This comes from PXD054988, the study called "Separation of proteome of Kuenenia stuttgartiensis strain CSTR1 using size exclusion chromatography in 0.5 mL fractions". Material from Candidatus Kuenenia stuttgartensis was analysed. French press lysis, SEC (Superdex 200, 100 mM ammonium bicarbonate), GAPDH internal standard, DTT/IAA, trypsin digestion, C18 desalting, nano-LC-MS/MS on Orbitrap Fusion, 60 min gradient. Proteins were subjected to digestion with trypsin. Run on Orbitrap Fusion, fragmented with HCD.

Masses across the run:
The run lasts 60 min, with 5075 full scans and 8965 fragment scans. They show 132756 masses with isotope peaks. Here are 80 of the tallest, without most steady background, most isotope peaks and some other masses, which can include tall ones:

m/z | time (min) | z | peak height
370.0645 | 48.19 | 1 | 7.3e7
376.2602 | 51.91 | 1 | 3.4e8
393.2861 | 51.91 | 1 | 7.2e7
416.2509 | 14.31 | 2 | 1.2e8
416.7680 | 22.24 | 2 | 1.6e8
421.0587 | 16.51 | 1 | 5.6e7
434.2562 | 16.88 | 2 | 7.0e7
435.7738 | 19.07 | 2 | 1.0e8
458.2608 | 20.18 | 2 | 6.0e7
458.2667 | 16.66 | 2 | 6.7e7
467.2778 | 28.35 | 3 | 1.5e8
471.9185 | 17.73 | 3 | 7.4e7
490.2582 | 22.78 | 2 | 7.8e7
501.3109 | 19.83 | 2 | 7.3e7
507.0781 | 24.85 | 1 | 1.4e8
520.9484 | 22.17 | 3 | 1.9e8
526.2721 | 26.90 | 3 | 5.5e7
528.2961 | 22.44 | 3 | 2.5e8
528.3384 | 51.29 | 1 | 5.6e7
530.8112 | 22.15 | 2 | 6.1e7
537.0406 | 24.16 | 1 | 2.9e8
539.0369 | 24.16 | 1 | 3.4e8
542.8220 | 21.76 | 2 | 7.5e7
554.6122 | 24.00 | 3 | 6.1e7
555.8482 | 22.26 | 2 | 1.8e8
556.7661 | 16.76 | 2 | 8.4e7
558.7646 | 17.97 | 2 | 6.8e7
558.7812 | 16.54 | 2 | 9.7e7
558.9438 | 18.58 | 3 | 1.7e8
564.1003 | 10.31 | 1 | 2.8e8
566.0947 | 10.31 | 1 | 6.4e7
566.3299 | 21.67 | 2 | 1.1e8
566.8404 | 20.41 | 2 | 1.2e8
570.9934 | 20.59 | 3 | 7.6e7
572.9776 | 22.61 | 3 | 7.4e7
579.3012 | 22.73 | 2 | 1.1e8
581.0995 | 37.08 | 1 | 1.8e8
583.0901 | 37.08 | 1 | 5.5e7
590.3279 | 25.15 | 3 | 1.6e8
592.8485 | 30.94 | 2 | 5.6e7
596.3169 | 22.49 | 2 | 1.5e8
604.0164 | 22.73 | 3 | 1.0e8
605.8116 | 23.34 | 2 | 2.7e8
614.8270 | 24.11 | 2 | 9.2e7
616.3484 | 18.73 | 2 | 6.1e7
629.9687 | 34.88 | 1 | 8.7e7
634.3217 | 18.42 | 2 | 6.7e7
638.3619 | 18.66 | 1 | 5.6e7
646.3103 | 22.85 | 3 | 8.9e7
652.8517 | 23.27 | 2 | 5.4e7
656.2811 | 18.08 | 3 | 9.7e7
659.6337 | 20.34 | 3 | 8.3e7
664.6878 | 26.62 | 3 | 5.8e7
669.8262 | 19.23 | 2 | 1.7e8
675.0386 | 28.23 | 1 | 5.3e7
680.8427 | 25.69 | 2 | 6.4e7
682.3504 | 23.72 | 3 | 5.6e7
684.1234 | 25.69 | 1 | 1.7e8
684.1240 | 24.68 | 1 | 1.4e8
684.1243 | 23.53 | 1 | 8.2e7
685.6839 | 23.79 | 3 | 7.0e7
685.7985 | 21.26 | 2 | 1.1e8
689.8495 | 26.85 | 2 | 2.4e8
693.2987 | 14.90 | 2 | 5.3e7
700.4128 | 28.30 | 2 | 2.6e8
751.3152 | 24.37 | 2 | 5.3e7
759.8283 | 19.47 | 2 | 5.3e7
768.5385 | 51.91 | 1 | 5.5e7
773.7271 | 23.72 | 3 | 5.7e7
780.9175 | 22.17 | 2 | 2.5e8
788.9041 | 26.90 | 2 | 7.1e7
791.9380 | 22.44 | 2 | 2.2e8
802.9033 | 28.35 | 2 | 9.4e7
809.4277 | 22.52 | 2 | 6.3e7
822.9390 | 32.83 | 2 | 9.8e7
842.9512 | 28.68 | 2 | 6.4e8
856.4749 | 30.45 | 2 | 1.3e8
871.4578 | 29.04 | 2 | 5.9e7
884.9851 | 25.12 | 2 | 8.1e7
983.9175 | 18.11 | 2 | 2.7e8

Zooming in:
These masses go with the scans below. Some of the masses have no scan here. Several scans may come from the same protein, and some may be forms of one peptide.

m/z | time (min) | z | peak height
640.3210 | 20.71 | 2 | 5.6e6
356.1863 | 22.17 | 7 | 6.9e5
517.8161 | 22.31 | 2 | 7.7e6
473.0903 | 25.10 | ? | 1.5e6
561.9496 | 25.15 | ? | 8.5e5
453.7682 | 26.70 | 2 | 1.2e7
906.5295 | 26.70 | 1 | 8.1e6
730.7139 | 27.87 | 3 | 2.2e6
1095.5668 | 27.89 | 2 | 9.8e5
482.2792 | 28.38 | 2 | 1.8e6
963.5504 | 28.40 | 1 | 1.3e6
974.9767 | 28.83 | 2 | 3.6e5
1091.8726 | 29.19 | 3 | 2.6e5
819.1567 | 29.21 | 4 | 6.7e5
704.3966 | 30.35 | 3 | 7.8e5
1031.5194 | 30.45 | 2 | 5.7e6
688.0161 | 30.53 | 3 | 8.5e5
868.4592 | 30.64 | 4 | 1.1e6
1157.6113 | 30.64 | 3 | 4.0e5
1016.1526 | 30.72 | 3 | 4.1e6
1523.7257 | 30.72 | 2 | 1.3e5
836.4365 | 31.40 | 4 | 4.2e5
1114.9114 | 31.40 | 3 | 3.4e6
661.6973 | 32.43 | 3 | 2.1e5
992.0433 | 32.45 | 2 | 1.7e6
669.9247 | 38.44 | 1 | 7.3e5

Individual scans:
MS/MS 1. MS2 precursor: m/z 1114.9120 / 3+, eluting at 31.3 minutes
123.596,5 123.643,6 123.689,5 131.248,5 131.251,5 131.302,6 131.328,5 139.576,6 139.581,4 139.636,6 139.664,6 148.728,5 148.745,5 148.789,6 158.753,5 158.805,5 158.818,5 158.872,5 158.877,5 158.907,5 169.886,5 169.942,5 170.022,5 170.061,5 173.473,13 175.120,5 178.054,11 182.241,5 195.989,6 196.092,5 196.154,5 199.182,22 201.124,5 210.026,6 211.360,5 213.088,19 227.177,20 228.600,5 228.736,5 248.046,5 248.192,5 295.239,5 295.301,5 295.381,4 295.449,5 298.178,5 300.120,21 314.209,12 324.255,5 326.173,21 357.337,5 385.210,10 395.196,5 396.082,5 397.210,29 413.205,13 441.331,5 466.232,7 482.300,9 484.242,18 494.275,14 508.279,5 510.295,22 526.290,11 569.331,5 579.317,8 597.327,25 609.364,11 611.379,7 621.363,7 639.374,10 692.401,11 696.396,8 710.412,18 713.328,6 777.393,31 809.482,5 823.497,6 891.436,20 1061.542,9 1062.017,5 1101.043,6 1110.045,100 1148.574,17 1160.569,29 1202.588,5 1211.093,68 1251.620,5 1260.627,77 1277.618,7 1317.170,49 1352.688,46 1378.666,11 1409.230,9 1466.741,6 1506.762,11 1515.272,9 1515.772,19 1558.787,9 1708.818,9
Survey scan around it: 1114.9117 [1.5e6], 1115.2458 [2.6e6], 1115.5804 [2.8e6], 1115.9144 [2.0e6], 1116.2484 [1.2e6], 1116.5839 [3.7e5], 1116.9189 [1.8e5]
Suggested sequence: LLSPDIAIVTTPGGWISDKTESGINPGEGYVR, 99%
Ion assignments:
- y1, 175.120
- y4, 494.275
- y7, 777.393
- y8, 891.436
- y10, 1061.542
- y11, 1148.574
- y12, 1277.618
- y13, 1378.666
- y14, 1506.762
- y16, 1708.818
- y21++, 1110.045
- y22++, 1160.569
- y23++, 1211.093
- y24++, 1260.627
- y25++, 1317.170
- y26++, 1352.688
- y27++, 1409.230
- y28++, 1466.741
- y29++, 1515.272
- y30++, 1558.787
- b2, 227.177
- b3, 314.209
- b5, 526.290
- b6, 639.374
- b7, 710.412
- b8, 823.497
- y21-H2O++, 1101.043
- y23-NH3++, 1202.588
- y24-H2O++, 1251.620
- b5-H2O, 508.279
- b6-H2O, 621.363
- b7-H2O, 692.401
- a2, 199.182
- a6, 611.379
- int LS, 201.124
- int PD, 213.088
- int LSP, 298.178
- int SPD, 300.120
- int PDI, 326.173
- int PDIA, 397.210
- int LSPD, 413.205
- int PDIAI, 510.295
- int PDIAIV, 609.364
- y29++ iso1, 1515.772

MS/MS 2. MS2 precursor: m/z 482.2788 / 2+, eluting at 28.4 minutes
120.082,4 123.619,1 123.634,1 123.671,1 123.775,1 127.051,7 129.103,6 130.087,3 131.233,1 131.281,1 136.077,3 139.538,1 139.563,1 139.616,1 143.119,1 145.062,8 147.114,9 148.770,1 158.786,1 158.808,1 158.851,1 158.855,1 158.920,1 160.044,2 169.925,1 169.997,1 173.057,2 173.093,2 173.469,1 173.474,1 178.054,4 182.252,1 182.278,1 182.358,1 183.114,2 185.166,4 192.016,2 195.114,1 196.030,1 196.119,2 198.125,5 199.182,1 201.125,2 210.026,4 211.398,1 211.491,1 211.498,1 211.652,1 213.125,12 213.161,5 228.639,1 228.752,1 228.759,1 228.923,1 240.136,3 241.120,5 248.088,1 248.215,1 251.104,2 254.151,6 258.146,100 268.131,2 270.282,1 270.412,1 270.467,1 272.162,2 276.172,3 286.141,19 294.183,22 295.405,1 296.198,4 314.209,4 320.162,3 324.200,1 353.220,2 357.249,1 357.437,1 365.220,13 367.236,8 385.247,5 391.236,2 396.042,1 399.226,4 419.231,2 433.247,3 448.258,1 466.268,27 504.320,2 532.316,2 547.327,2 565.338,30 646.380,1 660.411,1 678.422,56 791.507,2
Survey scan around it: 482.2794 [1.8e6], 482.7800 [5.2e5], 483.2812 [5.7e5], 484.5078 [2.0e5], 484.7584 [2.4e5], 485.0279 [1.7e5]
Suggested sequence: (+57.02)-DLLVTAFK, 85% / D(+57.02)LLVTAFK, 5%
Localization is not certain.
Ion assignments under the best match:
- y1, 147.114
- y2, 294.183
- y3, 365.220
- y4, 466.268
- y5, 565.338
- y6, 678.422
- y7, 791.507
- b1, 173.057
- b2, 286.141
- b3, 399.226
- y1-H2O, 129.103
- y1-NH3, 130.087
- y2-H2O, 276.172
- y4-H2O, 448.258
- y5-H2O, 547.327
- y6-H2O, 660.411
- b2-H2O, 268.131
- a1, 145.062
- a2, 258.146
- int TA, 173.093
- int VT-H2O, 183.114
- int LV-CO, 185.166
- int VT, 201.125
- int LV, 213.161
- int VTA-H2O, 254.151
- int VTA, 272.162
- int LVT-H2O, 296.198
- int LVT, 314.209
- int TAF, 320.162
- int LVTA, 385.247
- int VTAF, 419.231
- F immonium, 120.082

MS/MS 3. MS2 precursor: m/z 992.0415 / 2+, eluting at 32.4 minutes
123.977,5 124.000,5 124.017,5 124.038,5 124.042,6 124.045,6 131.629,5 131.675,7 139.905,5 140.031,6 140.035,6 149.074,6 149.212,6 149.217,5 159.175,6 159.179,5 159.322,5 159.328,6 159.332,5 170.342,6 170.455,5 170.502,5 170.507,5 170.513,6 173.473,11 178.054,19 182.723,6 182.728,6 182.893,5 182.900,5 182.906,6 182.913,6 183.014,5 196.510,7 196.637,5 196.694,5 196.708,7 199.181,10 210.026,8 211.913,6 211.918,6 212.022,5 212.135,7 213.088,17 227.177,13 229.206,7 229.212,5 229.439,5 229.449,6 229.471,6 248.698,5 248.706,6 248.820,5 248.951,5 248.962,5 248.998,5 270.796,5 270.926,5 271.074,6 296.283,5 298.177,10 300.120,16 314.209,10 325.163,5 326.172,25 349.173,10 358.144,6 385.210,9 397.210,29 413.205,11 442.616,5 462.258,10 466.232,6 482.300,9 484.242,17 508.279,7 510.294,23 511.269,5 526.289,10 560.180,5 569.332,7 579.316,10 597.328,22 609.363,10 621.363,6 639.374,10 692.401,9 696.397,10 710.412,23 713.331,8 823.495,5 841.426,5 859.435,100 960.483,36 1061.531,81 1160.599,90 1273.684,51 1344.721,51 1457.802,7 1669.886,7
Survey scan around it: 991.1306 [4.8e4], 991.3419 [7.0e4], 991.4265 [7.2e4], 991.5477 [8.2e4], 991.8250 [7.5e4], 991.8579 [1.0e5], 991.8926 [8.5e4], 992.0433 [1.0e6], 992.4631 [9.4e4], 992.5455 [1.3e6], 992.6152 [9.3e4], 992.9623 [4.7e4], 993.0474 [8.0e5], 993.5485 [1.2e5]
Relative to scan 1, the neutral mass is about 1359.65 Da lighter. Shared peaks include scan 1's b2, b3, b5, b6, b7 and b8. Shifted by that mass: scan 1's y16 to 349.173 (y3 here).
Suggested sequence: LLSPDIAIVTTPGGWISDK, 99%
Ion assignments:
- y3, 349.173
- y4, 462.258
- y8, 859.435
- y9, 960.483
- y10, 1061.531
- y11, 1160.599
- y12, 1273.684
- y13, 1344.721
- y14, 1457.802
- y16, 1669.886
- b2, 227.177
- b3, 314.209
- b5, 526.289
- b6, 639.374
- b7, 710.412
- b8, 823.495
- y8-H2O, 841.426
- b5-H2O, 508.279
- b6-H2O, 621.363
- b7-H2O, 692.401
- a2, 199.181
- int PD, 213.088
- int LSP, 298.177
- int SPD, 300.120
- int PDI, 326.172
- int PDIA, 397.210
- int LSPD, 413.205
- int PDIAI, 510.294
- int PGGWI, 511.269
- int PDIAIV, 609.363

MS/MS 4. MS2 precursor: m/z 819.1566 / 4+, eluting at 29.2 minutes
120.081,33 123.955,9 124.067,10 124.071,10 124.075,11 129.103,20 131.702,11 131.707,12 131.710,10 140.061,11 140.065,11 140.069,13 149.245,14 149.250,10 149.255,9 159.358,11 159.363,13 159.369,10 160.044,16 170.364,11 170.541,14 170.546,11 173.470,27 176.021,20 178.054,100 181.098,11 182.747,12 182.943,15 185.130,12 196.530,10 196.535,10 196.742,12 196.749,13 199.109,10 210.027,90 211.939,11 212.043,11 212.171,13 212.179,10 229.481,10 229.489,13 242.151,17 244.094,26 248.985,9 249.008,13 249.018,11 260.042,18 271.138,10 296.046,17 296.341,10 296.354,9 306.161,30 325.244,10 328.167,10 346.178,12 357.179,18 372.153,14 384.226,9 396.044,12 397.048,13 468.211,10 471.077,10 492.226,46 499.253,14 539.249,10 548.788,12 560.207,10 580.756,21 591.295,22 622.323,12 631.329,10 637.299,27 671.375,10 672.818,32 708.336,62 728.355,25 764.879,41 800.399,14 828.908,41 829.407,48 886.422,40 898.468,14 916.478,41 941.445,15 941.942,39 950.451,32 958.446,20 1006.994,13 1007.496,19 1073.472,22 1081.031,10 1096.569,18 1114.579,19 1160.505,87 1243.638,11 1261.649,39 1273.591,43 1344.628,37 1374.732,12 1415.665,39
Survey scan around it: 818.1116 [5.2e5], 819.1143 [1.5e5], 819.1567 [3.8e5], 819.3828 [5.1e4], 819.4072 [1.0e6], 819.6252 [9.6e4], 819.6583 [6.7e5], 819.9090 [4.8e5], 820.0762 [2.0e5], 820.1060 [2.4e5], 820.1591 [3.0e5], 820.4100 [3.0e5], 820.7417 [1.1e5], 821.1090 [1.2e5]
Suggested sequence: VKTNIDSGTPTFIQDGAIAALSDETHVGEMR, 99%
Ion assignments:
- y2, 306.161
- y4, 492.226
- y5, 591.295
- y6, 728.355
- y7, 829.407
- y8, 958.446
- y9, 1073.472
- y10, 1160.505
- y10++, 580.756
- y11, 1273.591
- y11++, 637.299
- y12, 1344.628
- y12++, 672.818
- y13, 1415.665
- y13++, 708.336
- y14++, 764.879
- y15++, 800.399
- y16++, 828.908
- y17++, 886.422
- y18++, 950.451
- y19++, 1006.994
- b6, 671.375
- b9, 916.478
- b11, 1114.579
- b12, 1261.649
- b12++, 631.329
- b13, 1374.732
- y18-H2O++, 941.445
- y18-NH3++, 941.942
- b9-H2O, 898.468
- b11-H2O, 1096.569
- b11-H2O++, 548.788
- b12-H2O, 1243.638
- b12-H2O++, 622.323
- int TP-H2O, 181.098
- int AI, 185.130
- int TP, 199.109
- int IQ, 242.151
- int QD, 244.094
- int PTF-H2O, 328.167
- int PTF, 346.178
- int IQD, 357.179
- int QDGA, 372.153
- F immonium, 120.081
- y19++ iso1, 1007.496

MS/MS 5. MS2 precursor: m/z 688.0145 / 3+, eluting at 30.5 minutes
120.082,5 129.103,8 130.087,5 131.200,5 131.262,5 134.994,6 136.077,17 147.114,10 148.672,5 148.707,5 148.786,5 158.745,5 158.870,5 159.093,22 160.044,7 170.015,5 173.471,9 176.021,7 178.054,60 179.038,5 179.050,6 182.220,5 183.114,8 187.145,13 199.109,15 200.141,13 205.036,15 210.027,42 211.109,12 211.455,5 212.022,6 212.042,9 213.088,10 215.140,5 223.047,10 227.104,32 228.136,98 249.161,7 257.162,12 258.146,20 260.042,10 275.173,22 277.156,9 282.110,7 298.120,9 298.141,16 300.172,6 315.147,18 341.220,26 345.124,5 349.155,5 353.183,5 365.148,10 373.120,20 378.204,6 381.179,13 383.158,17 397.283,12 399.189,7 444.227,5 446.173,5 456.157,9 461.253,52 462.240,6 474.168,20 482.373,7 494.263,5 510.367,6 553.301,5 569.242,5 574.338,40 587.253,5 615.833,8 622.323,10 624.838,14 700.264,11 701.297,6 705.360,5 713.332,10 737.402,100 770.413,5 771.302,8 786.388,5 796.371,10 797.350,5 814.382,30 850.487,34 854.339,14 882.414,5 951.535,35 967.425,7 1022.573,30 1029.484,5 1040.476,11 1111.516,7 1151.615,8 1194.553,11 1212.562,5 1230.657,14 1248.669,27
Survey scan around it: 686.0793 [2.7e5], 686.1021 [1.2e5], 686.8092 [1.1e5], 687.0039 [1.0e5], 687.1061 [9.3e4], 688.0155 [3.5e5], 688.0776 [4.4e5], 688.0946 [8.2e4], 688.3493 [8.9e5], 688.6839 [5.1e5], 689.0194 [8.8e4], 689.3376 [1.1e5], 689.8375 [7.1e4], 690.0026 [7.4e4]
Suggested sequence: INLPDC(+57.02)TPEATIYLWQK, 99%
Ion assignments:
- y1, 147.114
- y2, 275.173
- y3, 461.253
- y4, 574.338
- y5, 737.402
- y6, 850.487
- y7, 951.535
- y8, 1022.573
- y9, 1151.615
- y10, 1248.669
- y10++, 624.838
- b2, 228.136
- b3, 341.220
- b5, 553.301
- b6, 713.332
- b7, 814.382
- b9, 1040.476
- b10, 1111.516
- b11, 1212.562
- y1-H2O, 129.103
- y1-NH3, 130.087
- y2-H2O, 257.162
- y2-NH3, 258.146
- y3-NH3, 444.227
- y10-H2O, 1230.657
- y10-H2O++, 615.833
- b2-NH3, 211.109
- b7-H2O, 796.371
- b7-NH3, 797.350
- b11-H2O, 1194.553
- a2, 200.141
- a7, 786.388
- int TI-CO, 187.145
- int TP, 199.109
- int PD, 213.088
- int TI, 215.140
- int PE, 227.104
- int IY-CO, 249.161
- int IY, 277.156
- int PEA, 298.141
- int LW, 300.172
- int WQ, 315.147
- int PDC(+57.02), 373.120
- int TIY, 378.204
- int TPEA, 399.189
- int PDC(+57.02)T, 474.168
- int PDC(+57.02)TPE, 700.264
- Y immonium, 136.077
- W immonium, 159.093

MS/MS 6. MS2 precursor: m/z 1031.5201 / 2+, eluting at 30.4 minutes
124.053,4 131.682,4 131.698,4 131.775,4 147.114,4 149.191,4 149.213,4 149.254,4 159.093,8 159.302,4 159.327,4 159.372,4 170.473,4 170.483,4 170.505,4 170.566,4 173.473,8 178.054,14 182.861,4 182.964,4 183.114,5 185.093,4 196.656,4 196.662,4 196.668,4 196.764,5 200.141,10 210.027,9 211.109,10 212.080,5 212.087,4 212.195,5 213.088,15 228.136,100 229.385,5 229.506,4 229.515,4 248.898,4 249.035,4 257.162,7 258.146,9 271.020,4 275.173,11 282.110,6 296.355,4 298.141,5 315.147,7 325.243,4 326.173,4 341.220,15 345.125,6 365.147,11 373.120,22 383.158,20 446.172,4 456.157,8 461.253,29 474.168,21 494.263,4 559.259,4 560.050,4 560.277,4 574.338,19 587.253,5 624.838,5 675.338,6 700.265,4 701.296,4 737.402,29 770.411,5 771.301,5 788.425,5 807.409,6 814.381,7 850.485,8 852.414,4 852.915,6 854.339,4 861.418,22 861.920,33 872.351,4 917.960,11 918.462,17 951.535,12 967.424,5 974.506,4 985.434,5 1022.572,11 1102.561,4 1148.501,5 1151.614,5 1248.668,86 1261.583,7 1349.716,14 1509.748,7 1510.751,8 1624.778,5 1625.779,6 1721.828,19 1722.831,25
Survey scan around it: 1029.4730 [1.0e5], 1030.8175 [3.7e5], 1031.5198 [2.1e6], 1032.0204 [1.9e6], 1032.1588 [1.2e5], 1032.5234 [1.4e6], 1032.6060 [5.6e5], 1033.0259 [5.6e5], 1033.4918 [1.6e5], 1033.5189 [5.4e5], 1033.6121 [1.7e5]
Same neutral mass as scan 5, at another charge and at about the same time. Shared peaks include scan 5's y4, y5, y6, y7, y8, y9, y10 and y10++.
Suggested sequence: INLPDC(+57.02)TPEATIYLWQK, 99%
Ion assignments:
- y1, 147.114
- y2, 275.173
- y3, 461.253
- y4, 574.338
- y5, 737.402
- y6, 850.485
- y7, 951.535
- y8, 1022.572
- y9, 1151.614
- y10, 1248.668
- y10++, 624.838
- y11, 1349.716
- y12, 1509.748
- y13, 1624.778
- y14, 1721.828
- y14++, 861.418
- y15++, 917.960
- b2, 228.136
- b3, 341.220
- b7, 814.381
- y2-H2O, 257.162
- y2-NH3, 258.146
- y14-H2O++, 852.414
- b2-NH3, 211.109
- a2, 200.141
- int PD-CO, 185.093
- int PD, 213.088
- int PEA, 298.141
- int WQ, 315.147
- int LPD, 326.173
- int PDC(+57.02), 373.120
- int PDC(+57.02)T, 474.168
- int PEATIY, 675.338
- int PDC(+57.02)TPE, 700.265
- W immonium, 159.093
- y14-H2O++ iso1, 852.915
- y14++ iso1, 861.920
- y15++ iso1, 918.462
- y12 iso1, 1510.751
- y13 iso1, 1625.779
- y14 iso1, 1722.831

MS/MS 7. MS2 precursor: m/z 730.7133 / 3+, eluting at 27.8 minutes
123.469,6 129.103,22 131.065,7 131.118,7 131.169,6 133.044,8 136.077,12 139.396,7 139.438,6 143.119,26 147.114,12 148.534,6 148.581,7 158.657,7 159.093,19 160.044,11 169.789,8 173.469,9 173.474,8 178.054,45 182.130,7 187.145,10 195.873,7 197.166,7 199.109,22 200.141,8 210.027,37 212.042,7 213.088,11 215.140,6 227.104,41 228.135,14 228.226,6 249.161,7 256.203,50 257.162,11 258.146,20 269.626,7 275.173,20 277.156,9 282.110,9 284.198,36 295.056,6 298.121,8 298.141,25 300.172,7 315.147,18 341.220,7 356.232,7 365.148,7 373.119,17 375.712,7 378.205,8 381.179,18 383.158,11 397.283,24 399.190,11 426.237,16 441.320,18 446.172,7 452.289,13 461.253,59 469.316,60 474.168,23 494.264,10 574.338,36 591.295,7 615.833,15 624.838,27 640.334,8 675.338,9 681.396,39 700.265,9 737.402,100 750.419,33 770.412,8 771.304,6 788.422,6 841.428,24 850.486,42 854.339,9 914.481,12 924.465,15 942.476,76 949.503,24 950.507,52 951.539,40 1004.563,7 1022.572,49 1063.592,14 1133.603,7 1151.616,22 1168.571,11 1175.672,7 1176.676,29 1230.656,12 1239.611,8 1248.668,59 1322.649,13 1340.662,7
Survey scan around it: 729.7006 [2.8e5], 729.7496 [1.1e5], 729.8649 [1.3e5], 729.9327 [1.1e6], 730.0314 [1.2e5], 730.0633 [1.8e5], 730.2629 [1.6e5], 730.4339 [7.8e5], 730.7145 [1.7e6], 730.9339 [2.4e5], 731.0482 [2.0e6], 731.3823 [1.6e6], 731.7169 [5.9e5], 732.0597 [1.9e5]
Against scan 6, the neutral mass is about 128.09 Da heavier. Shared peaks include that scan's y4, y5, y6, y7, y8, y9, y10 and y10++. Shifted by that mass: that scan's b2 to 356.232 (b3 here), b3 to 469.316 (b4 here), b7 to 942.476 (b8 here).
Suggested sequence: KINLPDC(+57.02)TPEATIYLWQK, 99%
Ion assignments:
- y1, 147.114
- y2, 275.173
- y3, 461.253
- y4, 574.338
- y5, 737.402
- y6, 850.486
- y7, 951.539
- y8, 1022.572
- y9, 1151.616
- y10, 1248.668
- y10++, 624.838
- b3, 356.232
- b4, 469.316
- b6, 681.396
- b7, 841.428
- b8, 942.476
- b10, 1168.571
- b11, 1239.611
- b12, 1340.662
- y1-H2O, 129.103
- y2-H2O, 257.162
- y2-NH3, 258.146
- y8-H2O, 1004.563
- y9-H2O, 1133.603
- y10-H2O, 1230.656
- y10-H2O++, 615.833
- b4-NH3, 452.289
- b8-H2O, 924.465
- b12-H2O, 1322.649
- a4, 441.320
- a8, 914.481
- int TI-CO, 187.145
- int TP, 199.109
- int IN-CO, 200.141
- int PD, 213.088
- int TI, 215.140
- int PE, 227.104
- int IN, 228.135
- int IY-CO, 249.161
- int IY, 277.156
- int PEA, 298.141
- int LW, 300.172
- int WQ, 315.147
- int INL, 341.220
- int PDC(+57.02), 373.119
- int TIY, 378.205
- int TPEA, 399.190
- int PDC(+57.02)T, 474.168
- int YLWQ, 591.295
- int PEATIY, 675.338
- int PDC(+57.02)TPE, 700.265
- C(cam) immonium, 133.044
- Y immonium, 136.077
- W immonium, 159.093

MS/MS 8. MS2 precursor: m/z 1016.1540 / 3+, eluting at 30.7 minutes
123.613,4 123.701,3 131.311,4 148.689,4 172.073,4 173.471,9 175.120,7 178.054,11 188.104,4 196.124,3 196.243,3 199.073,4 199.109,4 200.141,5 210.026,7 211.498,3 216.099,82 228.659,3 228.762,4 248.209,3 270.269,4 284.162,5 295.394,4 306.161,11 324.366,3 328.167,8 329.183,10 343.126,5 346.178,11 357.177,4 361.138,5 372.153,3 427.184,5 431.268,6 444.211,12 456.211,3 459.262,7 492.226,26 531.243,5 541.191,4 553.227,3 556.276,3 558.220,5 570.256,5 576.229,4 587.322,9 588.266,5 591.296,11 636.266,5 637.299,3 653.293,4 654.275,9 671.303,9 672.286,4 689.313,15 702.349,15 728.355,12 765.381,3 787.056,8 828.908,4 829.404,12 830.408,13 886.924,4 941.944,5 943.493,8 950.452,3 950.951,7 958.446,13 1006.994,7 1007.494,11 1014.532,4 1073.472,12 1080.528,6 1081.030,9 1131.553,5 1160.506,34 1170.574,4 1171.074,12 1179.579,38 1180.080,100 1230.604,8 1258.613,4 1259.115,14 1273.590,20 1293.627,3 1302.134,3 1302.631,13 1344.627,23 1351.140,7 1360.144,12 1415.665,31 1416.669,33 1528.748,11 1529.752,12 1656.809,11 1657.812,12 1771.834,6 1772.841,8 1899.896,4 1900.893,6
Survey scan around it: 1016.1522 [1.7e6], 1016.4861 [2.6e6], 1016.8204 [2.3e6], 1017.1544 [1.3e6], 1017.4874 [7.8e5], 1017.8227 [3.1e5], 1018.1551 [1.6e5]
Relative to scan 4, the neutral mass is about 227.16 Da lighter. Shared peaks include scan 4's y10, y11, y11++, y12, y13, y16++, y18++ and y19++. Shifted by that mass: scan 4's b6 to 444.211 (b4 here), b9 to 689.313 (b7 here).
Suggested sequence: TNIDSGTPTFIQDGAIAALSDETHVGEMR, 99%
Ion assignments:
- y1, 175.120
- y2, 306.161
- y4, 492.226
- y5, 591.296
- y6, 728.355
- y7, 829.404
- y8, 958.446
- y9, 1073.472
- y10, 1160.506
- y11, 1273.590
- y11++, 637.299
- y12, 1344.627
- y13, 1415.665
- y14, 1528.748
- y16, 1656.809
- y16++, 828.908
- y17, 1771.834
- y18, 1899.896
- y18++, 950.452
- y19++, 1006.994
- y20++, 1080.528
- y22++, 1179.579
- y24++, 1258.613
- y25++, 1302.134
- b2, 216.099
- b3, 329.183
- b4, 444.211
- b5, 531.243
- b6, 588.266
- b7, 689.313
- y18-NH3++, 941.944
- y22-H2O++, 1170.574
- y22-NH3++, 1171.074
- y25-NH3++, 1293.627
- y26-NH3++, 1351.140
- b2-NH3, 199.073
- b4-NH3, 427.184
- b6-H2O, 570.256
- b7-H2O, 671.303
- b7-NH3, 672.286
- a2, 188.104
- int TP, 199.109
- int PTF-H2O, 328.167
- int PTF, 346.178
- int IQD, 357.177
- int DSGT, 361.138
- int QDGA, 372.153
- int PTFI, 459.262
- int PTFIQ, 587.322
- int PTFIQD, 702.349
- y7 iso1, 830.408
- y18++ iso1, 950.951
- y19++ iso1, 1007.494
- y20++ iso1, 1081.030
- y22++ iso1, 1180.080
- y13 iso1, 1416.669
- y14 iso1, 1529.752
- y16 iso1, 1657.812
- y17 iso1, 1772.841
- y18 iso1, 1900.893

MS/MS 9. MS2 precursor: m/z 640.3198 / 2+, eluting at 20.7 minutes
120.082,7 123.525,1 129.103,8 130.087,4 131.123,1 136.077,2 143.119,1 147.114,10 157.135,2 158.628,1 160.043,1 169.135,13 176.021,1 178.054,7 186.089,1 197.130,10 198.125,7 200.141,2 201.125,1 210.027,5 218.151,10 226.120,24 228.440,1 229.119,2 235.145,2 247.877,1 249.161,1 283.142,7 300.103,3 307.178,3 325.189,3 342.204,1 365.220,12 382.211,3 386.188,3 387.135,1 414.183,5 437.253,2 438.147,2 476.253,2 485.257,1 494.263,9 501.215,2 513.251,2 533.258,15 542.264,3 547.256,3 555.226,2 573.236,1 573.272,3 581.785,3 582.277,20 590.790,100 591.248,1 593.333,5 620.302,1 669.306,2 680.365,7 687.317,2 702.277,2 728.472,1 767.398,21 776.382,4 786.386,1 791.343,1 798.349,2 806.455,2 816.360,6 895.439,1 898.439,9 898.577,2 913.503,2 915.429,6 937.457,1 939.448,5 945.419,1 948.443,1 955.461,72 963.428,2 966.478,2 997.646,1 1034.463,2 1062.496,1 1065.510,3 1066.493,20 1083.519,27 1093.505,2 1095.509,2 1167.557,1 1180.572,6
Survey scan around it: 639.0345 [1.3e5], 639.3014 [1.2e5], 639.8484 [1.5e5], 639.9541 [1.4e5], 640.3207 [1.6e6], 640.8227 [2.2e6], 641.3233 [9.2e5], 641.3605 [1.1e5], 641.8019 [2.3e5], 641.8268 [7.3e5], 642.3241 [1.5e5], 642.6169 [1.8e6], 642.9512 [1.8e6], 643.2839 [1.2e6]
Suggested sequence: VPQGMSSVEFAK, 99%
Ion assignments:
- y1, 147.114
- y2, 218.151
- y3, 365.220
- y4, 494.263
- y5, 593.333
- y6, 680.365
- y7, 767.398
- y8, 898.439
- y9, 955.461
- y10, 1083.519
- y10++, 542.264
- y11, 1180.572
- y11++, 590.790
- b2, 197.130
- b3, 325.189
- b4, 382.211
- b5, 513.251
- b7, 687.317
- b8, 786.386
- b9, 915.429
- b10, 1062.496
- y1-H2O, 129.103
- y1-NH3, 130.087
- y2-H2O, 200.141
- y2-NH3, 201.125
- y4-H2O, 476.253
- y9-H2O, 937.457
- y10-H2O, 1065.510
- y10-NH3, 1066.493
- y10-H2O++, 533.258
- y11-H2O++, 581.785
- b3-H2O, 307.178
- b6-H2O, 582.277
- b7-H2O, 669.306
- a2, 169.135
- a5, 485.257
- int QG, 186.089
- int PQ-CO, 198.125
- int PQ, 226.120
- int VE, 229.119
- int PQG, 283.142
- int PQGM, 414.183
- int PQGMS, 501.215
- F immonium, 120.082

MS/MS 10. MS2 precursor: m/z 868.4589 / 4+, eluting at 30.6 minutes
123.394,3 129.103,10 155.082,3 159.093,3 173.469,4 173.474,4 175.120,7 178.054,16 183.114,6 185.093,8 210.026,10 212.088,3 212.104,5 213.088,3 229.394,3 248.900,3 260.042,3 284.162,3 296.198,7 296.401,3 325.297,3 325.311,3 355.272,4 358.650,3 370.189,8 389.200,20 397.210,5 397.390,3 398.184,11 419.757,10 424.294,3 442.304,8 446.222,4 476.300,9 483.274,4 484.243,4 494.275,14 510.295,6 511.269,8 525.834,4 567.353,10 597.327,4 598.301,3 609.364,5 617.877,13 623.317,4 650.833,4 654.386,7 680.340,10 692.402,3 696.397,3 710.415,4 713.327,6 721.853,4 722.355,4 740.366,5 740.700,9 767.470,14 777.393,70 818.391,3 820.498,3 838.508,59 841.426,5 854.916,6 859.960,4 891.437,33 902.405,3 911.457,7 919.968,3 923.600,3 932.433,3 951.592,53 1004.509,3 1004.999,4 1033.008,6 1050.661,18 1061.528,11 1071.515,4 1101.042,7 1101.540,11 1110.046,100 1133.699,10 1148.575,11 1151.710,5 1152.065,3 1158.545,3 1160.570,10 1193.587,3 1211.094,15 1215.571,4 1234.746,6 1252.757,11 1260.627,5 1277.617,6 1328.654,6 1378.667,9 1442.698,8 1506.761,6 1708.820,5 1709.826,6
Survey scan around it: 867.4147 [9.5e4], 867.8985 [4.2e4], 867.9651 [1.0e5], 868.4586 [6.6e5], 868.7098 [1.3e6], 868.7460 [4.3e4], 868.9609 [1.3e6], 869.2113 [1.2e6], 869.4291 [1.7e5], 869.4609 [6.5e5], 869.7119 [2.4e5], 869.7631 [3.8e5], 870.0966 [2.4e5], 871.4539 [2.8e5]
Compared with scan 1, this peptide measures about 128.09 Da heavier. The peaks in common include that scan's y12, y13, y14, y16, y21++, y22++, y23++ and y24++. Moved by the same mass: that scan's b2 to 355.272 (b3 here), b3 to 442.304 (b4 here), b5 to 654.386 (b6 here), b6 to 767.470 (b7 here), b7 to 838.508 (b8 here).
Suggested sequence: KLLSPDIAIVTTPGGWISDKTESGINPGEGYVR, 99%
Ion assignments:
- y1, 175.120
- y4, 494.275
- y5, 623.317
- y6, 680.340
- y7, 777.393
- y7++, 389.200
- y8, 891.437
- y8++, 446.222
- y11, 1148.575
- y12, 1277.617
- y13, 1378.667
- y14, 1506.761
- y16, 1708.820
- y16++, 854.916
- y17++, 911.457
- y19++, 1033.008
- y21++, 1110.046
- y21+++, 740.366
- y22++, 1160.570
- y23++, 1211.094
- y24++, 1260.627
- b3, 355.272
- b4, 442.304
- b6, 654.386
- b7, 767.470
- b8, 838.508
- b8++, 419.757
- b9, 951.592
- b9++, 476.300
- b10, 1050.661
- b10++, 525.834
- b11, 1151.710
- b12, 1252.757
- y21-H2O++, 1101.042
- y21-NH3++, 1101.540
- y22-NH3++, 1152.065
- b4-H2O, 424.294
- b8-H2O, 820.498
- b11-H2O, 1133.699
- b11-H2O++, 567.353
- b12-H2O, 1234.746
- b12-H2O++, 617.877
- a9, 923.600
- int PG, 155.082
- int SP, 185.093
- int NP, 212.104
- int PD, 213.088
- int PDIA, 397.210
- int PGGW, 398.184
- int PDIAI, 510.295
- int PGGWI, 511.269
- int PGGWIS, 598.301
- int PDIAIV, 609.364
- W immonium, 159.093
- y21+++ iso1, 740.700
- y16 iso1, 1709.826

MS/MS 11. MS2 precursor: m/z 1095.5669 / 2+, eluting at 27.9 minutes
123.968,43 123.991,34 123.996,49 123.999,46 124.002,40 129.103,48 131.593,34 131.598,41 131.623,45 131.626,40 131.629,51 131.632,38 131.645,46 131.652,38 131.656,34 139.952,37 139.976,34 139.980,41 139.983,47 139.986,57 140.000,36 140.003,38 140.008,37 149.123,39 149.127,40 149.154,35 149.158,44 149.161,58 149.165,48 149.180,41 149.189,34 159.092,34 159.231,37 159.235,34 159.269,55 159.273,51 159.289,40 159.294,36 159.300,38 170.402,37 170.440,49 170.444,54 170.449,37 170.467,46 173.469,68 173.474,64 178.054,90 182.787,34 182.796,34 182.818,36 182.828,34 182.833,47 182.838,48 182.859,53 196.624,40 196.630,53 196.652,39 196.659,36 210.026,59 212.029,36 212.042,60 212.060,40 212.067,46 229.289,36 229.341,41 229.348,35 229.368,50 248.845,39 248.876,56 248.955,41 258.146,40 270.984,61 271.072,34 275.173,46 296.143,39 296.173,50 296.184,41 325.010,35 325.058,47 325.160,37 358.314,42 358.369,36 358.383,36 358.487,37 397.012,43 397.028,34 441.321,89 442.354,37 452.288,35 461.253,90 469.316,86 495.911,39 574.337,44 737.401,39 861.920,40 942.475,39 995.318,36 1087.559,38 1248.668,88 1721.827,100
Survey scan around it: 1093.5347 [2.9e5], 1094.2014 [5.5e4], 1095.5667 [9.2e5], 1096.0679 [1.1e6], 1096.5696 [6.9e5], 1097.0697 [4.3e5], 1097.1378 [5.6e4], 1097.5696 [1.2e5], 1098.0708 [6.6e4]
The same neutral mass as scan 7, in a different charge state and at about the same time. Shared peaks include scan 7's b4, b8, y2, y3, y4, y5 and y10.
Suggested sequence: KINLPDC(+57.02)TPEATIYLWQK, 90%
Ion assignments:
- y2, 275.173
- y3, 461.253
- y4, 574.337
- y5, 737.401
- y10, 1248.668
- y14, 1721.827
- b4, 469.316
- b8, 942.475
- y1-H2O, 129.103
- y2-NH3, 258.146
- b4-NH3, 452.288
- a4, 441.321
- W immonium, 159.092

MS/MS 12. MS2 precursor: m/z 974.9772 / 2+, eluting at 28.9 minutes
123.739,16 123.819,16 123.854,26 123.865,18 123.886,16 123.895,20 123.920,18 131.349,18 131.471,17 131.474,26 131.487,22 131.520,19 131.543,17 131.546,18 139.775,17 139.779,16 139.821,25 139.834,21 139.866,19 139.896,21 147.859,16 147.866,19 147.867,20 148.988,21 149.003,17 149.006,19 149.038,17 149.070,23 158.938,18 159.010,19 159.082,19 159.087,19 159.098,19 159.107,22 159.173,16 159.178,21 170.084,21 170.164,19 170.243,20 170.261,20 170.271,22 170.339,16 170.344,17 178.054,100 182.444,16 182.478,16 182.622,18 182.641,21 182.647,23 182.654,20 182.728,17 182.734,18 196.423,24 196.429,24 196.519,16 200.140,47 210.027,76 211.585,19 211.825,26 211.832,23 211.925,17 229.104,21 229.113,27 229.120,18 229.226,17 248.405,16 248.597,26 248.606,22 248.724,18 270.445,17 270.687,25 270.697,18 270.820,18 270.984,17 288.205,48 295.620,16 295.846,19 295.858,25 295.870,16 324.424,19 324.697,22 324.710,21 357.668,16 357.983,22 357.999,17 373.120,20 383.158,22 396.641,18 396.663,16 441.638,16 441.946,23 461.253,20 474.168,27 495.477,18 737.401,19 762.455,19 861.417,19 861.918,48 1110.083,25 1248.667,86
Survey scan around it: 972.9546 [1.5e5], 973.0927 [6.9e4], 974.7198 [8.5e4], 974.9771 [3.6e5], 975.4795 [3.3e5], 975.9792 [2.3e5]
Suggested sequence: NLPDC(+57.02)TPEATIYLWQK, 40%
Ion assignments:
- y3, 461.253
- y5, 737.401
- y10, 1248.667
- y14++, 861.417
- a2, 200.140

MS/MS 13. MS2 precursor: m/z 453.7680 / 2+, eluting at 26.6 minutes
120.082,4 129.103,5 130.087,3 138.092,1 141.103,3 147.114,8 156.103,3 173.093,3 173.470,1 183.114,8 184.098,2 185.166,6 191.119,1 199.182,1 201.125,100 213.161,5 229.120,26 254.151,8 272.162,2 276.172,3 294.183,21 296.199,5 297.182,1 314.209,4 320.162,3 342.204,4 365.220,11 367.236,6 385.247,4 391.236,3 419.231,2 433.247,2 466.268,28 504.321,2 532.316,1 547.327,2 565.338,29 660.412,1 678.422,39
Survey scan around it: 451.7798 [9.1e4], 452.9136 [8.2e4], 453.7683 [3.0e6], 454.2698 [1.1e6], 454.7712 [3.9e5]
Against scan 2, the neutral mass is about 57.02 Da lighter. Shared peaks include scan 2's y1, y2, y3, y4, y5 and y6. Moved by the same mass: that scan's b2 to 229.120, b3 to 342.204.
Suggested sequence: DLLVTAFK, 99%
Ion assignments:
- y1, 147.114
- y2, 294.183
- y3, 365.220
- y4, 466.268
- y5, 565.338
- y6, 678.422
- b2, 229.120
- b3, 342.204
- y1-H2O, 129.103
- y1-NH3, 130.087
- y2-H2O, 276.172
- y5-H2O, 547.327
- y6-H2O, 660.412
- a2, 201.125
- a3, 314.209
- int TA, 173.093
- int LV-CO, 185.166
- int LV, 213.161
- int VTA-H2O, 254.151
- int VTA, 272.162
- int TAF, 320.162
- int LVTA, 385.247
- int VTAF, 419.231
- F immonium, 120.082

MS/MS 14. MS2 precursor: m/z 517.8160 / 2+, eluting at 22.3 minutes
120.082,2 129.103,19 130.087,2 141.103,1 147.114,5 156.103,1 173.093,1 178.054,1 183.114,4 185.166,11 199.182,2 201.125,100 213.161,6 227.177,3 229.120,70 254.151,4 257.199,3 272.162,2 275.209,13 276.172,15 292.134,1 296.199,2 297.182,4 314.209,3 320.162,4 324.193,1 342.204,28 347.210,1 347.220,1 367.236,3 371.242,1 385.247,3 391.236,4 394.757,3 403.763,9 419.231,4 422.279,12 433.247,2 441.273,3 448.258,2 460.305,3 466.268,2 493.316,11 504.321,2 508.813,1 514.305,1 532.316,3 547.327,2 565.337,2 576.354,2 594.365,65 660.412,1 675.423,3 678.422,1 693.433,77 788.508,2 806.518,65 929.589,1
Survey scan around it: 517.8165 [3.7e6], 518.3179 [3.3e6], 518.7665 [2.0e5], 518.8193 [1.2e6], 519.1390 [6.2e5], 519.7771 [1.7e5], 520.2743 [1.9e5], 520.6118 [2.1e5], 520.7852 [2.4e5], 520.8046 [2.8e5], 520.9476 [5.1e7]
Relative to scan 13, the neutral mass is about 128.10 Da heavier. The peaks in common include scan 13's b2, b3 and y1. Shifted by that mass: scan 13's y2 to 422.279 (y3 here), y3 to 493.316 (y4 here), y4 to 594.365 (y5 here), y5 to 693.433 (y6 here), y6 to 806.518 (y7 here).
Suggested sequence: DLLVTAFKK, 99%
Ion assignments:
- y1, 147.114
- y2, 275.209
- y3, 422.279
- y4, 493.316
- y5, 594.365
- y6, 693.433
- y6++, 347.220
- y7, 806.518
- y7++, 403.763
- y8++, 460.305
- b2, 229.120
- b3, 342.204
- b4, 441.273
- y1-H2O, 129.103
- y1-NH3, 130.087
- y2-H2O, 257.199
- y5-H2O, 576.354
- y6-H2O, 675.423
- y7-H2O, 788.508
- y7-H2O++, 394.757
- b3-H2O, 324.193
- a2, 201.125
- a3, 314.209
- precursor-H2O++, 508.813
- int TA, 173.093
- int LV-CO, 185.166
- int LL-CO, 199.182
- int LV, 213.161
- int LL, 227.177
- int VTA-H2O, 254.151
- int VTA, 272.162
- int FK, 276.172
- int TAF, 320.162
- int AFK, 347.210
- int LVTA, 385.247
- int VTAF, 419.231
- int TAFK, 448.258
- F immonium, 120.082

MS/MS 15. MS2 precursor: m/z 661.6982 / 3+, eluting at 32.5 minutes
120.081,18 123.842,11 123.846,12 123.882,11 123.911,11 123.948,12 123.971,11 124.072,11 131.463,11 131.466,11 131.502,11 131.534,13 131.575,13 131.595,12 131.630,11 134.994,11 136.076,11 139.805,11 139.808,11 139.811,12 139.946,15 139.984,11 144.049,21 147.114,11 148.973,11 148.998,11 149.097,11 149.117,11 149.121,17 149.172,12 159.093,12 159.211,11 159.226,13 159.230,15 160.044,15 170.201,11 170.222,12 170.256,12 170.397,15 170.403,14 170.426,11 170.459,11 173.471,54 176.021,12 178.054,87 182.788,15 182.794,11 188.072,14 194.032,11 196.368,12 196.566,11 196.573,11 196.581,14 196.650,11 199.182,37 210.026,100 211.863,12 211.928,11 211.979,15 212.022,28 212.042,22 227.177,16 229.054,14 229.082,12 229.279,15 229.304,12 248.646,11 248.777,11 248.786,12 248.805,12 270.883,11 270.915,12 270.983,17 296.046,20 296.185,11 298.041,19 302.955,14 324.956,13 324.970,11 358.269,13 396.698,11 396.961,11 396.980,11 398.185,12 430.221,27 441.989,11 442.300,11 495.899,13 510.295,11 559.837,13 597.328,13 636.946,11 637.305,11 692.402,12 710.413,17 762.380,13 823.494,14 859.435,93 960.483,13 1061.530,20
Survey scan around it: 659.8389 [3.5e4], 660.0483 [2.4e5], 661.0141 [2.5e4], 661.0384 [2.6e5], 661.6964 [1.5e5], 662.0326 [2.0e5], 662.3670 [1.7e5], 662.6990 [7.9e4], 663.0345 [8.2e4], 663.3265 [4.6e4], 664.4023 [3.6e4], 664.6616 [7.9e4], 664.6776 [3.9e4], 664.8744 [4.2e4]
Same neutral mass as scan 3, in a different charge state and at about the same time. Recurring here: that scan's b2, b7, b8, y8, y9 and y10.
Suggested sequence: LLSPDIAIVTTPGGWISDK, 98%
Ion assignments:
- y1, 147.114
- y2++, 131.575
- y7, 762.380
- y8, 859.435
- y8++, 430.221
- y9, 960.483
- y10, 1061.530
- b2, 227.177
- b7, 710.413
- b8, 823.494
- b7-H2O, 692.402
- a2, 199.182
- W immonium, 159.093

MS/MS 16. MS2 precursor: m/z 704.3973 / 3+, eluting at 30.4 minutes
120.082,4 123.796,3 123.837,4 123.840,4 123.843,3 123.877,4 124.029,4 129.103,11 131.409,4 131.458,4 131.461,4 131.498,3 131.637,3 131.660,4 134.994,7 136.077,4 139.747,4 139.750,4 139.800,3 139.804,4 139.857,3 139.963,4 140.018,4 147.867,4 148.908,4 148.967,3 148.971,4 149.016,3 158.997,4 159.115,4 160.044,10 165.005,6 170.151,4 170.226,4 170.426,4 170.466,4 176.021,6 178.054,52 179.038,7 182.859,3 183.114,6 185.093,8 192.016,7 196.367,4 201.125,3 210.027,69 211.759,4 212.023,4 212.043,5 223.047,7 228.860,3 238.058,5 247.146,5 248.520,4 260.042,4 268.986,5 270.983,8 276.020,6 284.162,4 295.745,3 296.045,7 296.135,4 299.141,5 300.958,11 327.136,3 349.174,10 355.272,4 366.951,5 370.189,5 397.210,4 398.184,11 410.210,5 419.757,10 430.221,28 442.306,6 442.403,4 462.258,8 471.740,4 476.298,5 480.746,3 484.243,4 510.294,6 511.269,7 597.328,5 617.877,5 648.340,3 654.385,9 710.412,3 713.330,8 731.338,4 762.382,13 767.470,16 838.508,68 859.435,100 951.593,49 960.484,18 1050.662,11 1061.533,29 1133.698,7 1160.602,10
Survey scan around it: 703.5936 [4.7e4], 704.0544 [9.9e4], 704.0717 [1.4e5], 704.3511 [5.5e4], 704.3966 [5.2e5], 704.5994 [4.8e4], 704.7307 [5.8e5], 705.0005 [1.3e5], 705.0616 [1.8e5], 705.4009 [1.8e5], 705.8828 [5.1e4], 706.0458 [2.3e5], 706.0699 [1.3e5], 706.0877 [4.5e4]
Against scan 15, the neutral mass is about 128.10 Da heavier. The peaks in common include scan 15's y7, y8, y8++, y9 and y10. Moved by the same mass: that scan's b2 to 355.272 (b3 here), b7 to 838.508 (b8 here), b8 to 951.593 (b9 here).
Suggested sequence: KLLSPDIAIVTTPGGWISDK, 99%
Ion assignments:
- y3, 349.174
- y4, 462.258
- y5, 648.340
- y7, 762.382
- y8, 859.435
- y8++, 430.221
- y9, 960.484
- y9++, 480.746
- y10, 1061.533
- y11, 1160.602
- b3, 355.272
- b4, 442.306
- b6, 654.385
- b7, 767.470
- b8, 838.508
- b8++, 419.757
- b9, 951.593
- b9++, 476.298
- b10, 1050.662
- y1-H2O, 129.103
- y9-H2O++, 471.740
- b11-H2O, 1133.698
- b12-H2O++, 617.877
- int LS-H2O, 183.114
- int SP, 185.093
- int LS, 201.125
- int PDIA, 397.210
- int PGGW, 398.184
- int PDIAI, 510.294
- int PGGWI, 511.269

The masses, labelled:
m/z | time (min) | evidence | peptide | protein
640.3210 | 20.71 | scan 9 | VPQGMSSVEFAK | dapC
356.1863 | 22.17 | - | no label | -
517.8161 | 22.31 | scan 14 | DLLVTAFKK | dapC
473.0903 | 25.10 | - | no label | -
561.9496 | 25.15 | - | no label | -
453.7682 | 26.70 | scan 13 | DLLVTAFK | dapC
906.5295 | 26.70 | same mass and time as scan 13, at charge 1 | DLLVTAFK | dapC
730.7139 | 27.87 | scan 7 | KINLPDC(+57.02)TPEATIYLWQK | dapC
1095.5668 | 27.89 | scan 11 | KINLPDC(+57.02)TPEATIYLWQK | dapC
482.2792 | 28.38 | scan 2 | (+57.02)-DLLVTAFK (site uncertain) | dapC
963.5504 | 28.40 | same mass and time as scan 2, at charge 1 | (+57.02)-DLLVTAFK (site uncertain) | dapC
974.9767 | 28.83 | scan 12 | NLPDC(+57.02)TPEATIYLWQK (only a guess) | dapC, if the peptide is right
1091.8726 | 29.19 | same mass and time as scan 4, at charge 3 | VKTNIDSGTPTFIQDGAIAALSDETHVGEMR | dapC
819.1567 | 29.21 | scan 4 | VKTNIDSGTPTFIQDGAIAALSDETHVGEMR | dapC
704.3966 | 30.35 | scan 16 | KLLSPDIAIVTTPGGWISDK | dapC
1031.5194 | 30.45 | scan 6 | INLPDC(+57.02)TPEATIYLWQK | dapC
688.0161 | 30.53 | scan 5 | INLPDC(+57.02)TPEATIYLWQK | dapC
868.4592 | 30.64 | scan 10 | KLLSPDIAIVTTPGGWISDKTESGINPGEGYVR | dapC
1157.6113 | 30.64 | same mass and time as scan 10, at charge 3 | KLLSPDIAIVTTPGGWISDKTESGINPGEGYVR | dapC
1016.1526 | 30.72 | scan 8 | TNIDSGTPTFIQDGAIAALSDETHVGEMR | dapC
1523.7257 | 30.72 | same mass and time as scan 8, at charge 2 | TNIDSGTPTFIQDGAIAALSDETHVGEMR | dapC
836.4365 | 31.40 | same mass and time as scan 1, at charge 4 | LLSPDIAIVTTPGGWISDKTESGINPGEGYVR | dapC
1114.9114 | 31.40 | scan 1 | LLSPDIAIVTTPGGWISDKTESGINPGEGYVR | dapC
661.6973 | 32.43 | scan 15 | LLSPDIAIVTTPGGWISDK | dapC
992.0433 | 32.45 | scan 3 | LLSPDIAIVTTPGGWISDK | dapC
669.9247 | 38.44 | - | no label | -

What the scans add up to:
- Scans 1, 2, 3, 4, 5, 6, 7, 8, 9, 10, 11, 13, 14, 15 and 16: 11 peptides of LL-diaminopimelate aminotransferase (dapC, Q1Q3U7, Kuenenia stuttgartiensis). These scans cover residues 262-292 and 300-370 of its 395 residues. Scan 12 may belong here too.